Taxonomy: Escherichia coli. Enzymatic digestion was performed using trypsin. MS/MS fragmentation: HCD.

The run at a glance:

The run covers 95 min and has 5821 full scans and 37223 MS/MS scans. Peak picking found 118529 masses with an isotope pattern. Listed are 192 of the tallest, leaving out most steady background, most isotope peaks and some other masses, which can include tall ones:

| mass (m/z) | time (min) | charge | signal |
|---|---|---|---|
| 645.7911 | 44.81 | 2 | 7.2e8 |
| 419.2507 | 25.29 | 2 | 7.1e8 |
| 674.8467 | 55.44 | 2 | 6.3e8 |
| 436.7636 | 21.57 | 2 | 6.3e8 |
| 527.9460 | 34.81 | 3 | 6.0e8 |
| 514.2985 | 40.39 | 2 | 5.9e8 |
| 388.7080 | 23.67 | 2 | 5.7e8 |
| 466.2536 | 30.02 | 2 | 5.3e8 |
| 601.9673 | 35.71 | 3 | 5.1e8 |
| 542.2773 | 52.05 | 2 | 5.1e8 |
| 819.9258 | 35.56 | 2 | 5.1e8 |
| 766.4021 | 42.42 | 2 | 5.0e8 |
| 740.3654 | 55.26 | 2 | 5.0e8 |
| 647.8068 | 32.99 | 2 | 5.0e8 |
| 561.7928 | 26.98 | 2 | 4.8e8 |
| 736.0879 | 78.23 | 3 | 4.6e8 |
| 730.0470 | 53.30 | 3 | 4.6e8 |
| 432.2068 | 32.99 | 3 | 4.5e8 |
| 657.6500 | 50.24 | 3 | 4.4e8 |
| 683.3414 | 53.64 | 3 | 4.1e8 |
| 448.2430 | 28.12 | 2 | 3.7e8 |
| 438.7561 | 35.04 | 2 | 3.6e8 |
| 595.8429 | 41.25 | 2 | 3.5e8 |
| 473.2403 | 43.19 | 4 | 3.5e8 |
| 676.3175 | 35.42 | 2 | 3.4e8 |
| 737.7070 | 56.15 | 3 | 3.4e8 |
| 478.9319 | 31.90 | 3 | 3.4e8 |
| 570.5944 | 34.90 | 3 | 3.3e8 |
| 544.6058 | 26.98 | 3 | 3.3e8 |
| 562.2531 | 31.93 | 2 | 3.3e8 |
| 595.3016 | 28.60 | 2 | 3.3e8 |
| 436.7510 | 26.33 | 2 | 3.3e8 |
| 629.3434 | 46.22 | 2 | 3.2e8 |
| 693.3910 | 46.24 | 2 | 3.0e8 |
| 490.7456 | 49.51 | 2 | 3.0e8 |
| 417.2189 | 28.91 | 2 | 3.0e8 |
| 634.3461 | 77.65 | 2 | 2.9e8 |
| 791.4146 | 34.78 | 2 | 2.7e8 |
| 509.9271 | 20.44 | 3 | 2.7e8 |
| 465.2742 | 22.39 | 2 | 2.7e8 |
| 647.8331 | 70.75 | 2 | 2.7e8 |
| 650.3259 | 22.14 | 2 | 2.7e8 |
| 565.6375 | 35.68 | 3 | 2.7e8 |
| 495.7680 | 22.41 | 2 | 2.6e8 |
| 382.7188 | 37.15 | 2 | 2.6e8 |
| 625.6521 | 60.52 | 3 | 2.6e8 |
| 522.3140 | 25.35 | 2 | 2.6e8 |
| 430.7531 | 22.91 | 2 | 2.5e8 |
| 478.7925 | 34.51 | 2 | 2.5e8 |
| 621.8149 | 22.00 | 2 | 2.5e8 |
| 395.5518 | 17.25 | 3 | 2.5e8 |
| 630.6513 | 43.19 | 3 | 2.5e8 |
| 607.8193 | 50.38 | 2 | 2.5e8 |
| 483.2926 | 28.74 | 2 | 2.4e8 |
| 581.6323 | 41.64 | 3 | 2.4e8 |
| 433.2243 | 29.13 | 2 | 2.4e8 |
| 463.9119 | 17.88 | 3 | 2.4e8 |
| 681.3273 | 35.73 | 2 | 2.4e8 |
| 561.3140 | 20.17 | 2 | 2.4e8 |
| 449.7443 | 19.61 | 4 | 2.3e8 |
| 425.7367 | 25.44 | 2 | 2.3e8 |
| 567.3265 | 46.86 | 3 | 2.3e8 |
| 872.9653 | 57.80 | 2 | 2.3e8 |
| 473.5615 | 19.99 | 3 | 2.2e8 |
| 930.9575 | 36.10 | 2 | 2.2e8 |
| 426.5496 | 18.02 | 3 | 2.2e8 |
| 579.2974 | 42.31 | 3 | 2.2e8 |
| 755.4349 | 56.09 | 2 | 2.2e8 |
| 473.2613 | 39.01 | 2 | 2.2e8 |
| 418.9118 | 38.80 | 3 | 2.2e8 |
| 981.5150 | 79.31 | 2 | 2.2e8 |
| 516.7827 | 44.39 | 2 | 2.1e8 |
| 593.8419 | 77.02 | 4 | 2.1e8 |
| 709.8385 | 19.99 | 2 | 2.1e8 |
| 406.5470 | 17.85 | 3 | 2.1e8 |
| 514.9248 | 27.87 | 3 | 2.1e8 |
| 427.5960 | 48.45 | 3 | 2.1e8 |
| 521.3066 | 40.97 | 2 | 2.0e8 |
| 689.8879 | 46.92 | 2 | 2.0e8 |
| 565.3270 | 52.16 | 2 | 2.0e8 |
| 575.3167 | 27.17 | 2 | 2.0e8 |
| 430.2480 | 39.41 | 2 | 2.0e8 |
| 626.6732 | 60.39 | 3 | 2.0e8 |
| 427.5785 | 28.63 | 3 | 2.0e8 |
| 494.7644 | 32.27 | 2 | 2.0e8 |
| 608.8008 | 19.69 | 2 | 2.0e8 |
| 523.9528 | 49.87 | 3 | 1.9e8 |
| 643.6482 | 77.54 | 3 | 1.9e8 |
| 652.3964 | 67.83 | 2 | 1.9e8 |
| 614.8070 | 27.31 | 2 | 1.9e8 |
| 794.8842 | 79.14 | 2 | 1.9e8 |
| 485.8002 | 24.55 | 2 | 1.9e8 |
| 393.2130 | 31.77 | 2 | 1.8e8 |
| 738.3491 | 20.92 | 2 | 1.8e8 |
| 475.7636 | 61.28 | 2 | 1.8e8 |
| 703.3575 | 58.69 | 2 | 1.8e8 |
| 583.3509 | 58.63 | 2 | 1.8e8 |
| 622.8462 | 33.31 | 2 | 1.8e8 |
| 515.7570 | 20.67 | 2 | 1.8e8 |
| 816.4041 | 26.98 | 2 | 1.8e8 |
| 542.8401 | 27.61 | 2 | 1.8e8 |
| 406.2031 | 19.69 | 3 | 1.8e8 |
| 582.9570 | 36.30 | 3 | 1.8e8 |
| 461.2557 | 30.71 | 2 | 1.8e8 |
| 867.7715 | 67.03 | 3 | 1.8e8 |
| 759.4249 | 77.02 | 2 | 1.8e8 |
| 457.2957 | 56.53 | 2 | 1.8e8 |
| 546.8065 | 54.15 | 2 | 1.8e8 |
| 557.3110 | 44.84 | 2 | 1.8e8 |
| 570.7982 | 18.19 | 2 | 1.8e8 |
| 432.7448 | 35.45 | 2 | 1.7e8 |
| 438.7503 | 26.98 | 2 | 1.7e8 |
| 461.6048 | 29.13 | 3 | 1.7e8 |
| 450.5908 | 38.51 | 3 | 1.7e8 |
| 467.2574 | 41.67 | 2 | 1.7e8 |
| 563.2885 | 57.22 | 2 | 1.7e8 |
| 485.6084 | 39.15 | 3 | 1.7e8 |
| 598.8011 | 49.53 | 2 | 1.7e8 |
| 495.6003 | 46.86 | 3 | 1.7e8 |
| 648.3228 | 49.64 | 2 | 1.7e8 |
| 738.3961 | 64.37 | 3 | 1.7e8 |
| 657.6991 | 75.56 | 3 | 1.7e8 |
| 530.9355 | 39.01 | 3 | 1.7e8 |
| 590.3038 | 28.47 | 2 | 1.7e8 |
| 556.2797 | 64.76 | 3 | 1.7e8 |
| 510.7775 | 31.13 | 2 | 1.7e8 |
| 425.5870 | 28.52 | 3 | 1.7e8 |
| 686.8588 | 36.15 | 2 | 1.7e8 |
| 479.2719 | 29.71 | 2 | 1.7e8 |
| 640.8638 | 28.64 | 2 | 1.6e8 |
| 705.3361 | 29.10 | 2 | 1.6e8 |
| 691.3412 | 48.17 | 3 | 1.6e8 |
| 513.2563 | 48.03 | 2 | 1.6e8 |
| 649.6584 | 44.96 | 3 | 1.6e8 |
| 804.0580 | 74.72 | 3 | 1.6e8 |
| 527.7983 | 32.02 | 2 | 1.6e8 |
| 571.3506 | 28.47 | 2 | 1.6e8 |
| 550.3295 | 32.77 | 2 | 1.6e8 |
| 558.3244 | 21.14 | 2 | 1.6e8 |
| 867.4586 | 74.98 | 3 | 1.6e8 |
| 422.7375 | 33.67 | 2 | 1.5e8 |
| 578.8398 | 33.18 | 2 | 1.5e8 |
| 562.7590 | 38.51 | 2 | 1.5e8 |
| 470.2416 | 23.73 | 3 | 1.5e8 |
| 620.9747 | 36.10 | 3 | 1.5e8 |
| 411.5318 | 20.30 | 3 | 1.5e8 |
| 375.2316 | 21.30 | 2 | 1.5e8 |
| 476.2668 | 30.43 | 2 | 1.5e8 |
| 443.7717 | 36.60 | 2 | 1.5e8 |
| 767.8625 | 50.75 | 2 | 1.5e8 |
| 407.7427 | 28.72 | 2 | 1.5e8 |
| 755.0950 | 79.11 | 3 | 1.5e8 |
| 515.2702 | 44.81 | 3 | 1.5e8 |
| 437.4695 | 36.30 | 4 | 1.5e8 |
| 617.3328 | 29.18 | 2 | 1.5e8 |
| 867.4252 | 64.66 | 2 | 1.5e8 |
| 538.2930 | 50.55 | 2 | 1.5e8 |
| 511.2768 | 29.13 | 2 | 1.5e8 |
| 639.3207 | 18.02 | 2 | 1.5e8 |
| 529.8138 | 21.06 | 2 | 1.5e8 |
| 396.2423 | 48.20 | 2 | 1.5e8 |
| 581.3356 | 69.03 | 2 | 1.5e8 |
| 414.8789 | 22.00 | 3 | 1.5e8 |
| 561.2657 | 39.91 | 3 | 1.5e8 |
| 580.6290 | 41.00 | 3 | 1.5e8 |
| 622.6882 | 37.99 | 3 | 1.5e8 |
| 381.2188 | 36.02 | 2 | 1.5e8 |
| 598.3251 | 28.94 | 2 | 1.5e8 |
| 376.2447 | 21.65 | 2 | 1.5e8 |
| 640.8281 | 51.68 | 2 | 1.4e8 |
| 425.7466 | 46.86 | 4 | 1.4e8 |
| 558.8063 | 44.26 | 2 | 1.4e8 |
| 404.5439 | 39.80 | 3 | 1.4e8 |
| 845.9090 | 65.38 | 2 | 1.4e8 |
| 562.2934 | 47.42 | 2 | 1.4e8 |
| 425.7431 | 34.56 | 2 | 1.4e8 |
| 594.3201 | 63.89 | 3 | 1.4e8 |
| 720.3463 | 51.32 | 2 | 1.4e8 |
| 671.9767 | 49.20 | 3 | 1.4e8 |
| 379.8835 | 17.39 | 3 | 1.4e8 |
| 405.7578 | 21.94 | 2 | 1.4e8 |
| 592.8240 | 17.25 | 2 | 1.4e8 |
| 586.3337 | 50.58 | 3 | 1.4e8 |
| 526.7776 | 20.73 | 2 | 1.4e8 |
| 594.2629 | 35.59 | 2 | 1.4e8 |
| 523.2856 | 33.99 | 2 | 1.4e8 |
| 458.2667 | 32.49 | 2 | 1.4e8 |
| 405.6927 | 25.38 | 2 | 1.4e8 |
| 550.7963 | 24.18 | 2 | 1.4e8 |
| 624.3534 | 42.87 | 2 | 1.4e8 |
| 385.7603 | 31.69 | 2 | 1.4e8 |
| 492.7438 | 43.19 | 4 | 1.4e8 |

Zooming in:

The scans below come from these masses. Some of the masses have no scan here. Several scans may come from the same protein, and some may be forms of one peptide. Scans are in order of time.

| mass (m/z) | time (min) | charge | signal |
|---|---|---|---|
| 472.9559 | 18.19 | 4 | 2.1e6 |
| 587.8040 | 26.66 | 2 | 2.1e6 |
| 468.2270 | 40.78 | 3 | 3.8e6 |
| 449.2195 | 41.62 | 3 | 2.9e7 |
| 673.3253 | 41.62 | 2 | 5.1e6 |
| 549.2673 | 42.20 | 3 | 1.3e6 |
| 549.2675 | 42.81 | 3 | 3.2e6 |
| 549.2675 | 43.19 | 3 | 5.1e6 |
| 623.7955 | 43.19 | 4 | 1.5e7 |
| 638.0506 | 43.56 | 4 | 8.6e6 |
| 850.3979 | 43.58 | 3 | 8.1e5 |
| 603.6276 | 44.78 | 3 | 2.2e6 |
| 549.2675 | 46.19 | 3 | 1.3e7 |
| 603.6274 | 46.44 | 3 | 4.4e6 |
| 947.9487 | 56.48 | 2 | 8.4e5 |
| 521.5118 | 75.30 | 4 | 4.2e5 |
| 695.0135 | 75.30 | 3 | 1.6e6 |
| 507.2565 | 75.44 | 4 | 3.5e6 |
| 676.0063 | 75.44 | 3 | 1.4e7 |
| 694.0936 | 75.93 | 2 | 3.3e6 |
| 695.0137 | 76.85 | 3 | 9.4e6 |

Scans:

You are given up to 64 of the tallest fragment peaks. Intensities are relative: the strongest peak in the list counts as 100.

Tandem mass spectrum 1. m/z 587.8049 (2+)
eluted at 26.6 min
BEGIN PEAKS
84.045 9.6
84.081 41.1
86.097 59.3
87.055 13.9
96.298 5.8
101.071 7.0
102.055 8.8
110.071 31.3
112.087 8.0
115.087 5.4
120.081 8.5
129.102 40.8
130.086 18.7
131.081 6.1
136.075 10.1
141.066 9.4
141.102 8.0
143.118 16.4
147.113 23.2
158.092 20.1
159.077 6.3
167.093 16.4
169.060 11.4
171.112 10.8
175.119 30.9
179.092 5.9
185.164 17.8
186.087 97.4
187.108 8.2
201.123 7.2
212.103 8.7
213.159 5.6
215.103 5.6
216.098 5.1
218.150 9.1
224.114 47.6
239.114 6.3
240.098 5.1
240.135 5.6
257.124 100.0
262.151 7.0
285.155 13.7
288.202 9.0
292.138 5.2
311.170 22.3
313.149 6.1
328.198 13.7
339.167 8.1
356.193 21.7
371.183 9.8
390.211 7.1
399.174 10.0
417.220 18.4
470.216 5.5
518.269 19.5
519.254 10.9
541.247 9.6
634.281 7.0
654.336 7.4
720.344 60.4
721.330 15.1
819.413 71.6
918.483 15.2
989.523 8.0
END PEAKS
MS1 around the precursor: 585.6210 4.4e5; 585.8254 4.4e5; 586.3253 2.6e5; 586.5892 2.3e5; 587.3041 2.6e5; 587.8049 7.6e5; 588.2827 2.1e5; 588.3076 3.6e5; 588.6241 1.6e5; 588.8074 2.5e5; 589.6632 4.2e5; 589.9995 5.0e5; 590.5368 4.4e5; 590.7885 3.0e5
Top candidate: ANAVVMATGGAGR
Match probability: 0.99
Identified fragments: 175.119: y1; 417.220: y5; 518.269: y6; 720.344: y8; 819.413: y9; 918.483: y10; 989.523: y11; 186.087: b2; 257.124: b3; 356.193: b4; 169.060: b2-NH3; 239.114: b3-H2O; 240.098: b3-NH3; 339.167: b4-NH3; 158.092: a2; 328.198: a4; 131.081: internal TG-CO; 141.066: internal TG-H2O; 143.118: internal AV-CO; 159.077: internal TG; 171.112: internal AV; 216.098: internal TGG; 285.155: internal NAV; 87.055: immonium N; 112.087: immonium R-NH3

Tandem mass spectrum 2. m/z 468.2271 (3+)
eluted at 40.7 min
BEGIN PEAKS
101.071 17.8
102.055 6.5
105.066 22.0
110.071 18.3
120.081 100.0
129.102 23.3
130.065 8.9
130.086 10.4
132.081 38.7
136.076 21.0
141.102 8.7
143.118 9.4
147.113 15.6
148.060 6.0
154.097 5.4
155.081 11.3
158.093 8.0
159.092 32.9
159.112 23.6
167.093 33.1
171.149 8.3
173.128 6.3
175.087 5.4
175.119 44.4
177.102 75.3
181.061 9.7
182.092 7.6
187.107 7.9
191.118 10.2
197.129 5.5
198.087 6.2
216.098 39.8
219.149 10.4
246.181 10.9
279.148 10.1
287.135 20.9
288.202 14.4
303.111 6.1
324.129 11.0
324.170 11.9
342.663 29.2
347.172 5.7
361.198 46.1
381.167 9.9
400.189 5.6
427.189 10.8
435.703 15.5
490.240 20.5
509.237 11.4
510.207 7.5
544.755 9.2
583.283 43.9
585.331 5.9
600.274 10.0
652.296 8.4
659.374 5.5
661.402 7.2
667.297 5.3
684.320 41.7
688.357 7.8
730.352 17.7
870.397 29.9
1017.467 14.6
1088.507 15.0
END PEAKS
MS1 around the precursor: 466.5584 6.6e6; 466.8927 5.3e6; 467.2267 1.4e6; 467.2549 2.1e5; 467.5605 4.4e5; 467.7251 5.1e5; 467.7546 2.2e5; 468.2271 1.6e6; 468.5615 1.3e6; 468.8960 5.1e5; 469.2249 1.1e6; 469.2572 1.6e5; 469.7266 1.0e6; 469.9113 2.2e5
Top candidate: VSQAFWH(cam)EWR
Match probability: 0.90
Identified fragments: 175.119: y1; 361.198: y2; 490.240: y3; 684.320: y4; 342.663: y4 2+; 870.397: y5; 435.703: y5 2+; 1017.467: y6; 509.237: y6 2+; 1088.507: y7; 544.755: y7 2+; 652.296: y9 2+; 187.107: b2; 158.093: y1-NH3; 667.297: y4-NH3; 427.189: y5-NH3 2+; 600.274: y8-NH3 2+; 159.112: a2; 198.087: internal SQ-H2O; 216.098: internal SQ; 287.135: internal SQA; 324.129: internal H(cam)E; 347.172: internal QAF; 381.167: internal WH(cam); 510.207: internal WH(cam)E; 101.071: immonium Q; 102.055: immonium E; 110.071: immonium H; 120.081: immonium F; 159.092: immonium W

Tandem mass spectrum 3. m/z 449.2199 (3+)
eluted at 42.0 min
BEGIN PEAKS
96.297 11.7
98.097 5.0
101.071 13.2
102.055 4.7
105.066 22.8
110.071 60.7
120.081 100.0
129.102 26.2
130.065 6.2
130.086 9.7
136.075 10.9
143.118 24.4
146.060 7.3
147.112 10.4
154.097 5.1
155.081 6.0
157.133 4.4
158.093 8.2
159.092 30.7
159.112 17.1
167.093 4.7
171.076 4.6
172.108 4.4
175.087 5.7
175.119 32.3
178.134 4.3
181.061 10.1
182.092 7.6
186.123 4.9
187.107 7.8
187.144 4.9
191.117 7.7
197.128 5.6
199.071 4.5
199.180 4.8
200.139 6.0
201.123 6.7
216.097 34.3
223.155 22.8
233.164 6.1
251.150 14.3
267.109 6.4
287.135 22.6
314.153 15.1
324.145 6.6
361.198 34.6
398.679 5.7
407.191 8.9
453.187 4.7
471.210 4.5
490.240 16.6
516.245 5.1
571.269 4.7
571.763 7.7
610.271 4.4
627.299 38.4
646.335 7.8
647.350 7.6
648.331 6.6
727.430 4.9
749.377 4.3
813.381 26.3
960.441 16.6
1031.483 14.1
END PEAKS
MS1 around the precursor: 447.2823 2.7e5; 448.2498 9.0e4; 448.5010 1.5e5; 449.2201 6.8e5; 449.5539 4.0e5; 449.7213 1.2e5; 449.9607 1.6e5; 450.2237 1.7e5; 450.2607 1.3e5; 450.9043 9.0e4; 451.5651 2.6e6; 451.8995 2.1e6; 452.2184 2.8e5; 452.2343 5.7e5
Compared with scan 2, the neutral mass is about 57.02 Da lighter. Recurring here: that scan's b2, y1, y2 and y3. Moved by the same mass, divided by the ion's charge: that scan's y4 to 627.299, y4 2+ to 314.153, y5 to 813.381, y5 2+ to 407.191, y6 to 960.441.
Top candidate: VSQAFWHEWR
Match probability: 0.99
Identified fragments: 175.119: y1; 361.198: y2; 490.240: y3; 627.299: y4; 314.153: y4 2+; 813.381: y5; 407.191: y5 2+; 960.441: y6; 1031.483: y7; 516.245: y7 2+; 187.107: b2; 158.093: y1-NH3; 610.271: y4-NH3; 398.679: y5-NH3 2+; 571.269: y8-H2O 2+; 571.763: y8-NH3 2+; 159.112: a2; 216.097: internal SQ; 267.109: internal HE; 287.135: internal SQA; 324.145: internal WH; 453.187: internal WHE; 471.210: internal FWH; 101.071: immonium Q; 102.055: immonium E; 110.071: immonium H; 120.081: immonium F; 159.092: immonium W

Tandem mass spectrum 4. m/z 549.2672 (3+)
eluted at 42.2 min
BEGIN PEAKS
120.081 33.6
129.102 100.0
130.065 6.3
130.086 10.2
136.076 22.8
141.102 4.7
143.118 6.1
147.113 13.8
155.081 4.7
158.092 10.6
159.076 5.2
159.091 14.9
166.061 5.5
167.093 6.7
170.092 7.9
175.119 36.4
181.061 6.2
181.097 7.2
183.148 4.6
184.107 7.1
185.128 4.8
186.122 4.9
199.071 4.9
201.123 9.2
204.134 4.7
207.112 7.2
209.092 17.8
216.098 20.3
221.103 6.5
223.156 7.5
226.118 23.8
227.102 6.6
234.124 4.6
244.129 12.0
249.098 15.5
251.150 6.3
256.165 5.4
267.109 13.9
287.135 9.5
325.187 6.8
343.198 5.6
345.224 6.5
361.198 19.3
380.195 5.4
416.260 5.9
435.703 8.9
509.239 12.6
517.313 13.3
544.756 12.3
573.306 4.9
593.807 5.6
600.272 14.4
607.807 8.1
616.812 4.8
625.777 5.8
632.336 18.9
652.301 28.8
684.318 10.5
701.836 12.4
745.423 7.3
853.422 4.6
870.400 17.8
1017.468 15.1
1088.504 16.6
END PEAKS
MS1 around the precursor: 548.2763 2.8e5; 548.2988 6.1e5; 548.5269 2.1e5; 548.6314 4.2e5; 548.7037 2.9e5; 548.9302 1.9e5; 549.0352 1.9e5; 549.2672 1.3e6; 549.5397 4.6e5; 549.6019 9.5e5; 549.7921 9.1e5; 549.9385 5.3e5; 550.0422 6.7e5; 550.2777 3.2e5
Relative to scan 2, this peptide measures about 243.12 Da heavier. Shared peaks include that scan's y4, y5, y5 2+, y6, y6 2+, y7, y7 2+ and y9 2+.
Top candidate: DKVSQAFWH(cam)EWR
Match probability: 0.65
Other candidates: DKVSQAFWHE(cam)WR (0.10)
These differ only in where the modification sits.
Identified fragments (first sequence): 175.119: y1; 361.198: y2; 684.318: y4; 870.400: y5; 435.703: y5 2+; 1017.468: y6; 509.239: y6 2+; 1088.504: y7; 544.756: y7 2+; 652.301: y9 2+; 701.836: y10 2+; 244.129: b2; 343.198: b3; 158.092: y1-NH3; 600.272: y8-NH3 2+; 226.118: b2-H2O; 227.102: b2-NH3; 325.187: b3-H2O; 216.098: internal SQ; 287.135: internal SQA; 120.081: immonium F; 159.091: immonium W

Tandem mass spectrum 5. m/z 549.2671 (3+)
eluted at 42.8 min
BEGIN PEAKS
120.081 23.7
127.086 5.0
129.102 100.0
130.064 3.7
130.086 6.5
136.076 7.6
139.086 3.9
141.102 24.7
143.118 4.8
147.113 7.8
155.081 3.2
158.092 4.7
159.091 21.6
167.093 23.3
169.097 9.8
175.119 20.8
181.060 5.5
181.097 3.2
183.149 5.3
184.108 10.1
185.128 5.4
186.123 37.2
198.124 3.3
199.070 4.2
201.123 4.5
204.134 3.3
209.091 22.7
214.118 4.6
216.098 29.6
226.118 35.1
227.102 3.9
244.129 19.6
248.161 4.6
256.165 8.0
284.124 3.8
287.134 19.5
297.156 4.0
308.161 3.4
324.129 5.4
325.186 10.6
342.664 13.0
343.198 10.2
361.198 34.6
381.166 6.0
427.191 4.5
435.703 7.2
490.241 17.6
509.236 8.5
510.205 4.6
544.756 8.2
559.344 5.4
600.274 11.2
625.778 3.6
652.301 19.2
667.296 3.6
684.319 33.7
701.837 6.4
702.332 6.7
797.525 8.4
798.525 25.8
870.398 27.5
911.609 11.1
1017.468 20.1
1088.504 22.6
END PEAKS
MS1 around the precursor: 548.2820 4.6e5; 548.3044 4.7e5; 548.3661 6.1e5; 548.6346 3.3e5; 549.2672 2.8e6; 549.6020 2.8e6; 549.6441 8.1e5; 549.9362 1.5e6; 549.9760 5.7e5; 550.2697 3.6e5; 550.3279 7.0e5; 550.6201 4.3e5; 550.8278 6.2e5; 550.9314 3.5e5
Relative to scan 2, the neutral mass is about 243.12 Da heavier. The peaks in common include scan 2's y4 2+, y5, y5 2+, y6, y6 2+, y7, y7 2+ and y9 2+.
Top candidate: DKVSQAFWH(cam)EWR
Match probability: 0.90
Identified fragments: 175.119: y1; 361.198: y2; 490.241: y3; 684.319: y4; 342.664: y4 2+; 870.398: y5; 435.703: y5 2+; 1017.468: y6; 509.236: y6 2+; 1088.504: y7; 544.756: y7 2+; 652.301: y9 2+; 701.837: y10 2+; 244.129: b2; 343.198: b3; 158.092: y1-NH3; 667.296: y4-NH3; 427.191: y5-NH3 2+; 600.274: y8-NH3 2+; 226.118: b2-H2O; 227.102: b2-NH3; 325.186: b3-H2O; 216.098: internal SQ; 287.134: internal SQA; 324.129: internal H(cam)E; 381.166: internal WH(cam); 510.205: internal WH(cam)E; 120.081: immonium F; 159.091: immonium W; 702.332: y10 2+ isotope

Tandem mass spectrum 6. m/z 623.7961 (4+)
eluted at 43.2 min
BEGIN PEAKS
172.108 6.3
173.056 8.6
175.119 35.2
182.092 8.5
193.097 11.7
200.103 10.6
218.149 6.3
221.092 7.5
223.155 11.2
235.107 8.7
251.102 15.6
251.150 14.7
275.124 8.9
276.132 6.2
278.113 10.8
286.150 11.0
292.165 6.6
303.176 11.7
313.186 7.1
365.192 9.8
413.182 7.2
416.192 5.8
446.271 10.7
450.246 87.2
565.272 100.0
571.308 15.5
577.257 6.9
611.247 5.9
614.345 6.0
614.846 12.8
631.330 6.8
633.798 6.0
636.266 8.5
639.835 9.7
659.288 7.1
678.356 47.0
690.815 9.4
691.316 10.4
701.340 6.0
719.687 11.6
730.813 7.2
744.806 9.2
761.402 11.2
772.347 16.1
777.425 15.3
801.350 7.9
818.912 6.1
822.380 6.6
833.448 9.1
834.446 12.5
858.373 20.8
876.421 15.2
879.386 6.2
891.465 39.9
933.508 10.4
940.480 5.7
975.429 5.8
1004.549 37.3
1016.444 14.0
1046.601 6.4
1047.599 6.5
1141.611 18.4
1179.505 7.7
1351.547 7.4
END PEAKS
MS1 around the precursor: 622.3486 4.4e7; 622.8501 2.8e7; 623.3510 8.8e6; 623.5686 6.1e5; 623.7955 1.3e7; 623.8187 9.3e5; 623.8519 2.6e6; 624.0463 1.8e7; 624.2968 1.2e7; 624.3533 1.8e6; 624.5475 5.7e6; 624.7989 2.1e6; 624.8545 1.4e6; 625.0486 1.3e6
Top candidate: GDYGGYKDDSGVHHLNVLDFQR
Match probability: 0.99
Identified fragments: 175.119: y1; 303.176: y2; 450.246: y3; 565.272: y4; 678.356: y5; 777.425: y6; 891.465: y7; 1004.549: y8; 1141.611: y9; 571.308: y9 2+; 639.835: y10 2+; 761.402: y13 2+; 818.912: y14 2+; 876.421: y15 2+; 940.480: y16 2+; 719.687: y19 3+; 173.056: b2; 1351.547: b13; 744.806: b14 2+; 801.350: b15 2+; 858.373: b16 2+; 286.150: y2-NH3; 631.330: y10-NH3 2+; 193.097: internal YG-CO; 221.092: internal YG; 223.155: internal HL-CO; 251.150: internal HL; 275.124: internal HH; 276.132: internal FQ; 278.113: internal YGG; 292.165: internal YK; 365.192: internal HLN

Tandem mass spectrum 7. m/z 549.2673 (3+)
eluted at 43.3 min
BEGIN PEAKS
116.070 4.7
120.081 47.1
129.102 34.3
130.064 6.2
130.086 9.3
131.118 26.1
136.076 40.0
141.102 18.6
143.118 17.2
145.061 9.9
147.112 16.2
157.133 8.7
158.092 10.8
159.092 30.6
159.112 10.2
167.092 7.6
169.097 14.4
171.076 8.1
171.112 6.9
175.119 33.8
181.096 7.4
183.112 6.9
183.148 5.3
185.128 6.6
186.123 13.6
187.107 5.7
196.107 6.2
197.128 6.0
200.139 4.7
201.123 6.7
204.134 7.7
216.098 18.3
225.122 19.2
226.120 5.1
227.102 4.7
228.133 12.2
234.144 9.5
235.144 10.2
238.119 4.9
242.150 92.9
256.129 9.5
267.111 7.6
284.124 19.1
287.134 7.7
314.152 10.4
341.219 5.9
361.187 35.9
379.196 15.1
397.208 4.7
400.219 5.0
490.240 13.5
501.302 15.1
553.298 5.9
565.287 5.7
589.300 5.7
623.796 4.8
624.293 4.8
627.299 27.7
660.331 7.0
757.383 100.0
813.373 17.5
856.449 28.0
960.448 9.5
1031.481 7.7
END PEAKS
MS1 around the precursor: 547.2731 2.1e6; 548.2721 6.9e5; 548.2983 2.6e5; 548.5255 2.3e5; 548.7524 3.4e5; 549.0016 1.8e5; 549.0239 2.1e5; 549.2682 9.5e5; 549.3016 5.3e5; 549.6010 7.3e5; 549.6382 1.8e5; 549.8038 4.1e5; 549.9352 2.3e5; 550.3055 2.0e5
Top candidate: (cam)-DKVSQAFWHEWR
Match probability: 0.50
Other candidates: DK(cam)VSQAFWHEWR (0.10)
These differ only in where the modification sits.
Identified fragments (first sequence): 175.119: y1; 490.240: y3; 627.299: y4; 314.152: y4 2+; 813.373: y5; 960.448: y6; 1031.481: y7; 623.796: y9 2+; 400.219: b3; 158.092: y1-NH3; 284.124: b2-NH3; 145.061: a1; 287.134: internal SQA; 120.081: immonium F; 159.092: immonium W; 624.293: y9 2+ isotope

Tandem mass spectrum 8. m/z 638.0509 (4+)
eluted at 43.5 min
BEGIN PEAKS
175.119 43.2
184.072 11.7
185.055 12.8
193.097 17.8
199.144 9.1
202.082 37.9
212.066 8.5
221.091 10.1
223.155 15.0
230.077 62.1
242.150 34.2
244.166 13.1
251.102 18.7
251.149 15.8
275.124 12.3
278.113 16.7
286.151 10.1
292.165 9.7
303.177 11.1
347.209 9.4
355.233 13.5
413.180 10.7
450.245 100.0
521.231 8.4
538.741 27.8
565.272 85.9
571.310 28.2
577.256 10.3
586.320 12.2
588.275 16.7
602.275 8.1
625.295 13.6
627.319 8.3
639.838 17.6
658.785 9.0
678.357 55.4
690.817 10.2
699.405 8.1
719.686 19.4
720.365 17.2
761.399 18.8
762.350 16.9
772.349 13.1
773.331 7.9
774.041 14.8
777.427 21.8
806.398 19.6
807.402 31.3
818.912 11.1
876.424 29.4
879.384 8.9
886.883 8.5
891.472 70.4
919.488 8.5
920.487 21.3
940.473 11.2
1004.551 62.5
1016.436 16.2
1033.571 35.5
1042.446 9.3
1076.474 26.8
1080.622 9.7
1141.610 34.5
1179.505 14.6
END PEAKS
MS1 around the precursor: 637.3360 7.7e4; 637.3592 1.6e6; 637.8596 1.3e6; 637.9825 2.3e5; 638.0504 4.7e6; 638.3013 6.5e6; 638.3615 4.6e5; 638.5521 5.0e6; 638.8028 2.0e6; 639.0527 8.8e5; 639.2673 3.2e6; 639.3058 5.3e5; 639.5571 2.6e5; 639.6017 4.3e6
Compared with scan 6, the neutral mass is about 57.02 Da heavier. The peaks in common include that scan's y9, y9 2+, y10 2+, y13 2+, y14 2+, y15 2+, y16 2+ and y19 3+. Moved by the same mass, divided by the ion's charge: that scan's b2 to 230.077, b16 2+ to 886.883.
Top candidate: (cam)-GDYGGYKDDSGVHHLNVLDFQR
Match probability: 0.65
Identified fragments: 175.119: y1; 303.177: y2; 450.245: y3; 565.272: y4; 678.357: y5; 777.427: y6; 891.472: y7; 1004.551: y8; 1141.610: y9; 571.310: y9 2+; 639.838: y10 2+; 761.399: y13 2+; 818.912: y14 2+; 876.424: y15 2+; 940.473: y16 2+; 627.319: y16 3+; 719.686: y19 3+; 774.041: y20 3+; 230.077: b2; 886.883: b16 2+; 286.151: y2-NH3; 212.066: b2-H2O; 202.082: a2; 193.097: internal YG-CO; 221.091: internal YG; 223.155: internal HL-CO; 251.149: internal HL; 275.124: internal HH; 278.113: internal YGG; 292.165: internal YK

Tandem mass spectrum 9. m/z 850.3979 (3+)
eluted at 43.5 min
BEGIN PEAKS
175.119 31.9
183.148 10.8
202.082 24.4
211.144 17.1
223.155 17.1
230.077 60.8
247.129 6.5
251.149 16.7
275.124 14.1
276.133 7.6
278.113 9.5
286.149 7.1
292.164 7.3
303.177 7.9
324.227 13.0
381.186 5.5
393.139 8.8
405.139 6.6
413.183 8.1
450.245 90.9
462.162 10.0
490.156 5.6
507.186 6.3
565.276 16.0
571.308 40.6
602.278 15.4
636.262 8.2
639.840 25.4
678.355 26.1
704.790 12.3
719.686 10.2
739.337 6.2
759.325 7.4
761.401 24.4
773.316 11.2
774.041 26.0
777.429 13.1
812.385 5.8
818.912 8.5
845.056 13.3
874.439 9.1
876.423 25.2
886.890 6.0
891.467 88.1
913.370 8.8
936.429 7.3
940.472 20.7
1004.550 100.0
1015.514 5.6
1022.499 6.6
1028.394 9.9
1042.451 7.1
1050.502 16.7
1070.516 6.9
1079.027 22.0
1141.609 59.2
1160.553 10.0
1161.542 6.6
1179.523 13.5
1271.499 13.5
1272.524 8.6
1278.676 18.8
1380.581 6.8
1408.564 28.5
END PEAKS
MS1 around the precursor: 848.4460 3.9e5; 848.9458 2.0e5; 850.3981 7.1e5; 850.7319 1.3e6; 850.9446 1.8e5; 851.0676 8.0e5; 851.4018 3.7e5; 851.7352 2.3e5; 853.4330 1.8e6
Relative to scan 6, the neutral mass is about 57.02 Da heavier. Shared peaks include that scan's y9, y9 2+, y10 2+, y13 2+, y14 2+, y15 2+, y16 2+ and y19 3+. Shifted by that mass, divided by the ion's charge: scan 6's b2 to 230.077, b13 to 1408.564, b14 2+ to 773.316, b16 2+ to 886.890.
Top candidate: (cam)-GDYGGYKDDSGVHHLNVLDFQR
Match probability: 0.65
Other candidates: GD(cam)YGGYKDDSGVHHLNVLDFQR (0.05)
These differ only in where the modification sits.
Identified fragments (first sequence): 175.119: y1; 303.177: y2; 450.245: y3; 565.276: y4; 678.355: y5; 777.429: y6; 891.467: y7; 1004.550: y8; 1141.609: y9; 571.308: y9 2+; 1278.676: y10; 639.840: y10 2+; 761.401: y13 2+; 818.912: y14 2+; 876.423: y15 2+; 940.472: y16 2+; 1050.502: y18 2+; 1079.027: y19 2+; 719.686: y19 3+; 1160.553: y20 2+; 774.041: y20 3+; 812.385: y21 3+; 230.077: b2; 393.139: b3; 507.186: b5; 913.370: b8; 1028.394: b9; 1271.499: b12; 636.262: b12 2+; 1408.564: b13; 704.790: b13 2+; 773.316: b14 2+; 886.890: b16 2+; 936.429: b17 2+; 286.149: y2-NH3; 874.439: y7-NH3; 1070.516: y19-NH3 2+; 1179.523: b21-NH3 2+; 202.082: a2; 1380.581: a13; 223.155: internal HL-CO; 247.129: internal HH-CO; 251.149: internal HL; 275.124: internal HH; 276.133: internal FQ; 278.113: internal YGG; 292.164: internal YK; 381.186: internal SGVH

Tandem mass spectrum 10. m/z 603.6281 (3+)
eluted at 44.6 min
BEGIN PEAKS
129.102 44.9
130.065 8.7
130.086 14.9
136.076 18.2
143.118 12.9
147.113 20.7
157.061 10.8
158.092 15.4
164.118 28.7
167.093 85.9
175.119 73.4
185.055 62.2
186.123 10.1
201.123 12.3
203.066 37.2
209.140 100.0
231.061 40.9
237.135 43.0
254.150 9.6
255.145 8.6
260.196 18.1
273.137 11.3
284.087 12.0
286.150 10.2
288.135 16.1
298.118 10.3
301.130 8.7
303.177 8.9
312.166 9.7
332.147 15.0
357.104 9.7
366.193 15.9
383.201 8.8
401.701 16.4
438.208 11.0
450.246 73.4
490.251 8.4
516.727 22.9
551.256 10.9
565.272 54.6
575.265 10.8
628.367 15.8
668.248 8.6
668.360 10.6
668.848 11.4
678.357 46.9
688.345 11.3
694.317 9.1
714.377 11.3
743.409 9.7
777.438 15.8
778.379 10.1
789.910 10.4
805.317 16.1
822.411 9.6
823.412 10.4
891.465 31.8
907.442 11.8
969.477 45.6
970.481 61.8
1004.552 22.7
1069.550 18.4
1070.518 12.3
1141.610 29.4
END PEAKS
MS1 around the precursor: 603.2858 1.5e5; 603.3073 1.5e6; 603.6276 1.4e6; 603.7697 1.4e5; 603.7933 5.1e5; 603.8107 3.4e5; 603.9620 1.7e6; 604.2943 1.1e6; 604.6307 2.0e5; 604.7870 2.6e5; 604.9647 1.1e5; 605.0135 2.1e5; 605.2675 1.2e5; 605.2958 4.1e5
Against scan 6, the neutral mass is about 683.29 Da lighter. Shared peaks include that scan's y1, y2, y3, y4, y5, y7, y8 and y9. Moved by the same mass, divided by the ion's charge: that scan's b16 2+ to 516.727 (b9 2+ here).
Top candidate: DDSGVH(cam)HLNVLDFQR
Match probability: 0.70
Identified fragments: 175.119: y1; 303.177: y2; 450.246: y3; 565.272: y4; 678.357: y5; 891.465: y7; 1004.552: y8; 1141.610: y9; 789.910: y13 2+; 231.061: b2; 805.317: b7; 516.727: b9 2+; 158.092: y1-NH3; 286.150: y2-NH3; 357.104: b4-H2O; 203.066: a2; 438.208: internal SGVH(cam)

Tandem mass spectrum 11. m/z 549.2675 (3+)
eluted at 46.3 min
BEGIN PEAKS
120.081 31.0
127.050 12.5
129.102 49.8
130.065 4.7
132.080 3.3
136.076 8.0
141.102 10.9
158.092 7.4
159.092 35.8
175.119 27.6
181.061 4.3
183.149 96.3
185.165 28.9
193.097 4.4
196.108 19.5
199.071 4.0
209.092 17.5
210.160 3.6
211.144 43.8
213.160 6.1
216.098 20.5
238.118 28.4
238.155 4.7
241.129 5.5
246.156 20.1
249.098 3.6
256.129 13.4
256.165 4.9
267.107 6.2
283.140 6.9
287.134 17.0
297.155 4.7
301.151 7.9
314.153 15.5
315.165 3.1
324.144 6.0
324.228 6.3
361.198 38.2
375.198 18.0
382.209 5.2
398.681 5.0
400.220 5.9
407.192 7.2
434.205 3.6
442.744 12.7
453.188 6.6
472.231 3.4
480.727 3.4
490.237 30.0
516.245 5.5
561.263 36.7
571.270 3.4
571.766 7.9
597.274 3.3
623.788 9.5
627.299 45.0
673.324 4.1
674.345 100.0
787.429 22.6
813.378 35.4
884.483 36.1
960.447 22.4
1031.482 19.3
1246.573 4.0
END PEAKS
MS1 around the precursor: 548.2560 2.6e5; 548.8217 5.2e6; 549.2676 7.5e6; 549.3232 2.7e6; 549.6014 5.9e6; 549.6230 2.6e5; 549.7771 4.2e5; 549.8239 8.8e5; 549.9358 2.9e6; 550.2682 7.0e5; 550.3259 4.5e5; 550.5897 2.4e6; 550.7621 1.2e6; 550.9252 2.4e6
Top candidate: (cam)-DKVSQAFWHEWR
Match probability: 0.45
Other candidates: DK(cam)VSQAFWHEWR (0.20); D(cam)KVSQAFWHEWR (0.10)
These differ only in where the modification sits.
Identified fragments (first sequence): 175.119: y1; 361.198: y2; 490.237: y3; 627.299: y4; 314.153: y4 2+; 813.378: y5; 407.192: y5 2+; 960.447: y6; 480.727: y6 2+; 1031.482: y7; 516.245: y7 2+; 1246.573: y9; 623.788: y9 2+; 673.324: y10 2+; 301.151: b2; 400.220: b3; 158.092: y1-NH3; 472.231: y3-H2O; 398.681: y5-NH3 2+; 571.270: y8-H2O 2+; 571.766: y8-NH3 2+; 283.140: b2-H2O; 382.209: b3-H2O; 287.134: internal SQA; 297.155: internal VSQ-H2O; 315.165: internal VSQ; 434.205: internal SQAF; 453.188: internal WHE; 120.081: immonium F; 159.092: immonium W

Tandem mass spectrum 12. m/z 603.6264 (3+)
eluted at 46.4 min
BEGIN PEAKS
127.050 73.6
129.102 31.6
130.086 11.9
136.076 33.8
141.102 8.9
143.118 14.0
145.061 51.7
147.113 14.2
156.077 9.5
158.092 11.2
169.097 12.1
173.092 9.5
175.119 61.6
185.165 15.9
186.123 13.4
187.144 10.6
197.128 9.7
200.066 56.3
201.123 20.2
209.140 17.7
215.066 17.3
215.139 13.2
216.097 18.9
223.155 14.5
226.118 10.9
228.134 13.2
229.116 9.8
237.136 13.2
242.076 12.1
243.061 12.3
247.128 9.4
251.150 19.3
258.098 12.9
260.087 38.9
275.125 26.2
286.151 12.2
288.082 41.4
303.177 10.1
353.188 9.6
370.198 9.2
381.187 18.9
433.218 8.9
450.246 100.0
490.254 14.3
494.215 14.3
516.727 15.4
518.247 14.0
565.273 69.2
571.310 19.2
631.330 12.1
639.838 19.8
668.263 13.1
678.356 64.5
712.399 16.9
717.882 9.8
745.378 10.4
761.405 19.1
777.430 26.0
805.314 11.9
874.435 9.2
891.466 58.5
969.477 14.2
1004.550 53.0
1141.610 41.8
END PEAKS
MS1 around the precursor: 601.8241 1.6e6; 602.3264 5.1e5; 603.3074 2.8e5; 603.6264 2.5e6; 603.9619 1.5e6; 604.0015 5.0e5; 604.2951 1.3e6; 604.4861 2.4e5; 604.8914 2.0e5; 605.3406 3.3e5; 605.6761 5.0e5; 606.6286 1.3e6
Against scan 6, this peptide measures about 683.30 Da lighter. The peaks in common include that scan's y5, y6, y7, y8, y9, y9 2+, y10 2+ and y13 2+. Moved by the same mass, divided by the ion's charge: scan 6's b13 to 668.263 (b6 here), b16 2+ to 516.727 (b9 2+ here).
Top candidate: (cam)-DDSGVHHLNVLDFQR
Match probability: 0.70
Identified fragments: 175.119: y1; 303.177: y2; 450.246: y3; 565.273: y4; 678.356: y5; 777.430: y6; 891.466: y7; 1004.550: y8; 1141.610: y9; 571.310: y9 2+; 639.838: y10 2+; 717.882: y12 2+; 761.405: y13 2+; 288.082: b2; 668.263: b6; 805.314: b7; 516.727: b9 2+; 158.092: y1-NH3; 286.151: y2-NH3; 433.218: y3-NH3; 874.435: y7-NH3; 631.330: y10-NH3 2+; 145.061: a1; 260.087: a2; 201.123: internal LD-CO; 209.140: internal VH-CO; 223.155: internal HL-CO; 228.134: internal LN; 229.116: internal LD; 237.136: internal VH; 247.128: internal HH-CO; 251.150: internal HL; 275.125: internal HH; 381.187: internal SGVH

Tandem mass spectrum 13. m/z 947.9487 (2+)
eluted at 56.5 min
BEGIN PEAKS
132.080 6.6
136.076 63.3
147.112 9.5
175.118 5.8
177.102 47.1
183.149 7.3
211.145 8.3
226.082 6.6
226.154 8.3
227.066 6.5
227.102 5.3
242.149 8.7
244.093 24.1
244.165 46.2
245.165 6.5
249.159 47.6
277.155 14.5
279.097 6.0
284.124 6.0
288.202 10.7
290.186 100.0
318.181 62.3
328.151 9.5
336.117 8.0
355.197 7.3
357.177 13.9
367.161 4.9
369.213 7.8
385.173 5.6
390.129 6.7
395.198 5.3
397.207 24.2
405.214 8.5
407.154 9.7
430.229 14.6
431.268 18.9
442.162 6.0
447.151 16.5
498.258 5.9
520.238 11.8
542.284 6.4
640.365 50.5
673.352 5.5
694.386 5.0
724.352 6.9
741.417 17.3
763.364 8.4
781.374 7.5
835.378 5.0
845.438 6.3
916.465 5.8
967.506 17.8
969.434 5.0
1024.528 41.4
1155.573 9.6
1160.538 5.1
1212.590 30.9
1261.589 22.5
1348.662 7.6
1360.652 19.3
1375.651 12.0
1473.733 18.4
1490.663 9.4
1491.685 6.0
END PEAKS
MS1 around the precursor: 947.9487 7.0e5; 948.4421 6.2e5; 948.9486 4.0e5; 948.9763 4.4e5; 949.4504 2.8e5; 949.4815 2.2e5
Top candidate: YLQDYGMGPETPLGEPK
Match probability: 0.99
Identified fragments: 147.112: y1; 244.165: y2; 430.229: y4; 640.365: y6; 741.417: y7; 967.506: y9; 1024.528: y10; 1155.573: y11; 1212.590: y12; 1375.651: y13; 277.155: b2; 405.214: b3; 520.238: b4; 226.154: y2-H2O; 355.197: y3-H2O; 249.159: a2; 183.149: internal PL-CO; 211.145: internal PL; 227.102: internal PE; 242.149: internal LQ; 244.093: internal QD; 279.097: internal DY; 284.124: internal GPE; 328.151: internal PET; 336.117: internal DYG; 357.177: internal LQD; 369.213: internal TPLG; 385.173: internal GPET; 397.207: internal PLGE; 407.154: internal QDY; 136.076: immonium Y

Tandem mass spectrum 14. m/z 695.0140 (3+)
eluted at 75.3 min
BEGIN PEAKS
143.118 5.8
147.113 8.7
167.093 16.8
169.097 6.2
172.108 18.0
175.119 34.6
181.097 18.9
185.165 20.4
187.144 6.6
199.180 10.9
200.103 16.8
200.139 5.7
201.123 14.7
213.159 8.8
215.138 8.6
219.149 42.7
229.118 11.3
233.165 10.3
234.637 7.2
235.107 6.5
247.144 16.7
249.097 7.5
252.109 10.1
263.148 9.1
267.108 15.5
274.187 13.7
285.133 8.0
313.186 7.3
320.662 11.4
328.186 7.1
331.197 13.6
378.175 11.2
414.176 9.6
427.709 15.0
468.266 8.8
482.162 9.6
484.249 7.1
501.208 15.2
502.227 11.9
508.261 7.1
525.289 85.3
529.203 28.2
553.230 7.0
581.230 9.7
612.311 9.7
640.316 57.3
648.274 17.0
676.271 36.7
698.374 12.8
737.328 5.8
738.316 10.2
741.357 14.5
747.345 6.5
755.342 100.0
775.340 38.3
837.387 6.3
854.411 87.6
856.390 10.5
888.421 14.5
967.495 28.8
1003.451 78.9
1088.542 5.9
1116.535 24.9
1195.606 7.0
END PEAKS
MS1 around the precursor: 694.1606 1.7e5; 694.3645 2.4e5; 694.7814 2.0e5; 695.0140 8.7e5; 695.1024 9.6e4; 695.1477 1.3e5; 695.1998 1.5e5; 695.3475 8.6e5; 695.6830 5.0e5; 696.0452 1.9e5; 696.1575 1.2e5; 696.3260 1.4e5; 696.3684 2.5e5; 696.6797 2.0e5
Top candidate: FDEHFVLDILVDDGH(cam)VR
Match probability: 0.90
Identified fragments: 175.119: y1; 274.187: y2; 468.266: y3; 234.637: y3 2+; 525.289: y4; 263.148: y4 2+; 640.316: y5; 320.662: y5 2+; 755.342: y6; 378.175: y6 2+; 854.411: y7; 427.709: y7 2+; 967.495: y8; 484.249: y8 2+; 1195.606: y10; 529.203: b4; 676.271: b5; 775.340: b6; 888.421: b7; 1003.451: b8; 502.227: b8 2+; 1116.535: b9; 508.261: y4-NH3; 737.328: y6-H2O; 738.316: y6-NH3; 837.387: y7-NH3; 235.107: a2; 501.208: a4; 648.274: a5; 747.345: a6; 1088.542: a9; 185.165: internal VL-CO; 201.123: internal LD-CO; 213.159: internal VL; 219.149: internal FV-CO; 229.118: internal LD; 247.144: internal FV; 249.097: internal EH-H2O; 252.109: internal GH(cam); 267.108: internal EH; 285.133: internal HF; 328.186: internal VLD; 414.176: internal EHF; 482.162: internal DDGH(cam)

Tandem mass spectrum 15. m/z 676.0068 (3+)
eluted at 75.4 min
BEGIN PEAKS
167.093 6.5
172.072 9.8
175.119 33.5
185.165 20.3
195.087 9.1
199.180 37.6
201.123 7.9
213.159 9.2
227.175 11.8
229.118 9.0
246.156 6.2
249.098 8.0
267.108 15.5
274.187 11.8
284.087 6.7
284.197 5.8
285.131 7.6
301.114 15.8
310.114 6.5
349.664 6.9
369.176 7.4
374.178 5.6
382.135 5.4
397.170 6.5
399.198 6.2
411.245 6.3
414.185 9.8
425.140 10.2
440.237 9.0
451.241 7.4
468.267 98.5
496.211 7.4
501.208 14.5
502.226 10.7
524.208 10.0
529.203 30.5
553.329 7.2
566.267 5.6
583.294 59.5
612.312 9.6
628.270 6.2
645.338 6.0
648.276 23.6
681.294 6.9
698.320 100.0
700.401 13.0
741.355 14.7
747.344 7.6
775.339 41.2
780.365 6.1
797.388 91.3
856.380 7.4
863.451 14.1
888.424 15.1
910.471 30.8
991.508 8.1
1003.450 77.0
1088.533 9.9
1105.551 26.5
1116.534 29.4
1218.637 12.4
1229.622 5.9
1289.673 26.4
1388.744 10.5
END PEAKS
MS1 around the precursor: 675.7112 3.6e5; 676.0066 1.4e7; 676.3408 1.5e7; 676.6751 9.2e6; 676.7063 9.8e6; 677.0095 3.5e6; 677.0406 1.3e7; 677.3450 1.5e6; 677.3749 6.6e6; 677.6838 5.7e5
Against scan 14, the neutral mass is about 57.02 Da lighter. The peaks in common include scan 14's b4, b6, b7, b8, b8 2+, b9, y1 and y2. Moved by the same mass, divided by the ion's charge: that scan's y3 to 411.245, y4 to 468.267, y5 to 583.294, y6 to 698.320, y6 2+ to 349.664.
Top candidate: FDEHFVLDILVDDGHVR
Match probability: 0.99
Identified fragments: 175.119: y1; 274.187: y2; 411.245: y3; 468.267: y4; 583.294: y5; 698.320: y6; 349.664: y6 2+; 797.388: y7; 399.198: y7 2+; 910.471: y8; 529.203: b4; 775.339: b6; 888.424: b7; 1003.450: b8; 502.226: b8 2+; 1116.534: b9; 1229.622: b10; 451.241: y4-NH3; 566.267: y5-NH3; 681.294: y6-NH3; 780.365: y7-NH3; 501.208: a4; 747.344: a6; 1088.533: a9; 167.093: internal GH-CO; 185.165: internal VL-CO; 195.087: internal GH; 199.180: internal IL-CO; 201.123: internal LD-CO; 213.159: internal VL; 227.175: internal IL; 229.118: internal LD; 249.098: internal EH-H2O; 267.108: internal EH; 310.114: internal DGH; 382.135: internal DEH; 425.140: internal DDGH

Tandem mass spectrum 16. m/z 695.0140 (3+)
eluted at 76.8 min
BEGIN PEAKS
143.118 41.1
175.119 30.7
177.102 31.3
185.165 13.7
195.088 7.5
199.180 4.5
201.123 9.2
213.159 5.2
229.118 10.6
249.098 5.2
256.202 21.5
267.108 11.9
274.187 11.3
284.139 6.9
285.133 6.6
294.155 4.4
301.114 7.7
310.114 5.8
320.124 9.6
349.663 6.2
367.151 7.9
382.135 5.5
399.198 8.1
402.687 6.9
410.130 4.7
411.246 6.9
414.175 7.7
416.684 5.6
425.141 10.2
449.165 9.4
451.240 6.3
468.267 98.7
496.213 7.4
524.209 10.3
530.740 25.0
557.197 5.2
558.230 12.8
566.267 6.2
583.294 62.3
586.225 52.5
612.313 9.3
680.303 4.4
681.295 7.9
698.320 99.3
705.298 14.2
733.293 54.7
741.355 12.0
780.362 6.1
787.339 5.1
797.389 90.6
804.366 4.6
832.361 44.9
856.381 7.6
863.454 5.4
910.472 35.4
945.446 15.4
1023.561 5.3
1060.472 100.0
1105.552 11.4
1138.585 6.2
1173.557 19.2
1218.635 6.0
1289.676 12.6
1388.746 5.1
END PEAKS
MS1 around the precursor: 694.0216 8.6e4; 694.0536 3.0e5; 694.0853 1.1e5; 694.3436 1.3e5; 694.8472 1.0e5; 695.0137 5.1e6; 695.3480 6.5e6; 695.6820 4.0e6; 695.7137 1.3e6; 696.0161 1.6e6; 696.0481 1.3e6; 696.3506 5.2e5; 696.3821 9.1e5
Relative to scan 15, this peptide measures about 57.02 Da heavier. Recurring here: scan 15's y3, y4, y5, y6, y6 2+, y7, y7 2+ and y8. Shifted by that mass, divided by the ion's charge: that scan's b4 to 586.225, b6 to 832.361, b7 to 945.446, b8 to 1060.472, b8 2+ to 530.740.
Top candidate: (cam)-FDEHFVLDILVDDGHVR
Match probability: 0.70
Identified fragments: 175.119: y1; 274.187: y2; 411.246: y3; 468.267: y4; 583.294: y5; 698.320: y6; 349.663: y6 2+; 797.389: y7; 399.198: y7 2+; 910.472: y8; 1023.561: y9; 1138.585: y10; 320.124: b2; 449.165: b3; 586.225: b4; 733.293: b5; 367.151: b5 2+; 832.361: b6; 416.684: b6 2+; 945.446: b7; 1060.472: b8; 530.740: b8 2+; 1173.557: b9; 451.240: y4-NH3; 566.267: y5-NH3; 681.295: y6-NH3; 780.362: y7-NH3; 177.102: a1; 558.230: a4; 705.298: a5; 804.366: a6; 185.165: internal VL-CO; 195.088: internal GH; 201.123: internal LD-CO; 213.159: internal VL; 229.118: internal LD; 249.098: internal EH-H2O; 267.108: internal EH; 285.133: internal HF; 294.155: internal GHV; 310.114: internal DGH; 382.135: internal DEH; 414.175: internal EHF; 425.141: internal DDGH

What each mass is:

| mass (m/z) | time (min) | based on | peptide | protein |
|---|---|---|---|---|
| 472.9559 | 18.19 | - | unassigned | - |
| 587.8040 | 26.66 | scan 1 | ANAVVMATGGAGR | frdA |
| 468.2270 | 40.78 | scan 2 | VSQAFWH(cam)EWR | frdA |
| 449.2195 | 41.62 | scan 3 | VSQAFWHEWR | frdA |
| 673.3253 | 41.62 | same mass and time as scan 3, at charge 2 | VSQAFWHEWR | frdA |
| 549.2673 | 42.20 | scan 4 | DKVSQAFWH(cam)EWR (uncertain) | frdA, if the peptide is right |
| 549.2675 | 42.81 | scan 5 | DKVSQAFWH(cam)EWR | frdA |
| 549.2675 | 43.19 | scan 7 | (cam)-DKVSQAFWHEWR (only a guess) | frdA, if the peptide is right |
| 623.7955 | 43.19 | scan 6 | GDYGGYKDDSGVHHLNVLDFQR | menB |
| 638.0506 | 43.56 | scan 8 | (cam)-GDYGGYKDDSGVHHLNVLDFQR (uncertain) | menB, if the peptide is right |
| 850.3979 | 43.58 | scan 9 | (cam)-GDYGGYKDDSGVHHLNVLDFQR (uncertain) | menB, if the peptide is right |
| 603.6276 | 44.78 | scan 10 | DDSGVH(cam)HLNVLDFQR (uncertain) | menB, if the peptide is right |
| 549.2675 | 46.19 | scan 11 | (cam)-DKVSQAFWHEWR (only a guess) | frdA, if the peptide is right |
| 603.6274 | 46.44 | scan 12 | (cam)-DDSGVHHLNVLDFQR (uncertain) | menB, if the peptide is right |
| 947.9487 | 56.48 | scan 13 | YLQDYGMGPETPLGEPK | frdA |
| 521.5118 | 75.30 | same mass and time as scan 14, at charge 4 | FDEHFVLDILVDDGH(cam)VR | frdA |
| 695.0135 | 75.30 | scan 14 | FDEHFVLDILVDDGH(cam)VR | frdA |
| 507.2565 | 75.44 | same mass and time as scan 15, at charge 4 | FDEHFVLDILVDDGHVR | frdA |
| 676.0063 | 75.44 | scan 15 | FDEHFVLDILVDDGHVR | frdA |
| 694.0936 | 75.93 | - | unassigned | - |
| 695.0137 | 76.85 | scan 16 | (cam)-FDEHFVLDILVDDGHVR (uncertain) | frdA, if the peptide is right |

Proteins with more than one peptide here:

- Scans 1, 2, 3, 5, 13, 14 and 15: 5 peptides of Fumarate reductase flavoprotein subunit (frdA, P00363). These scans cover residues 153-169, 186-198, 263-279 and 289-300 of its 602 residues. Scans 4, 7, 11 and 16 may belong here too.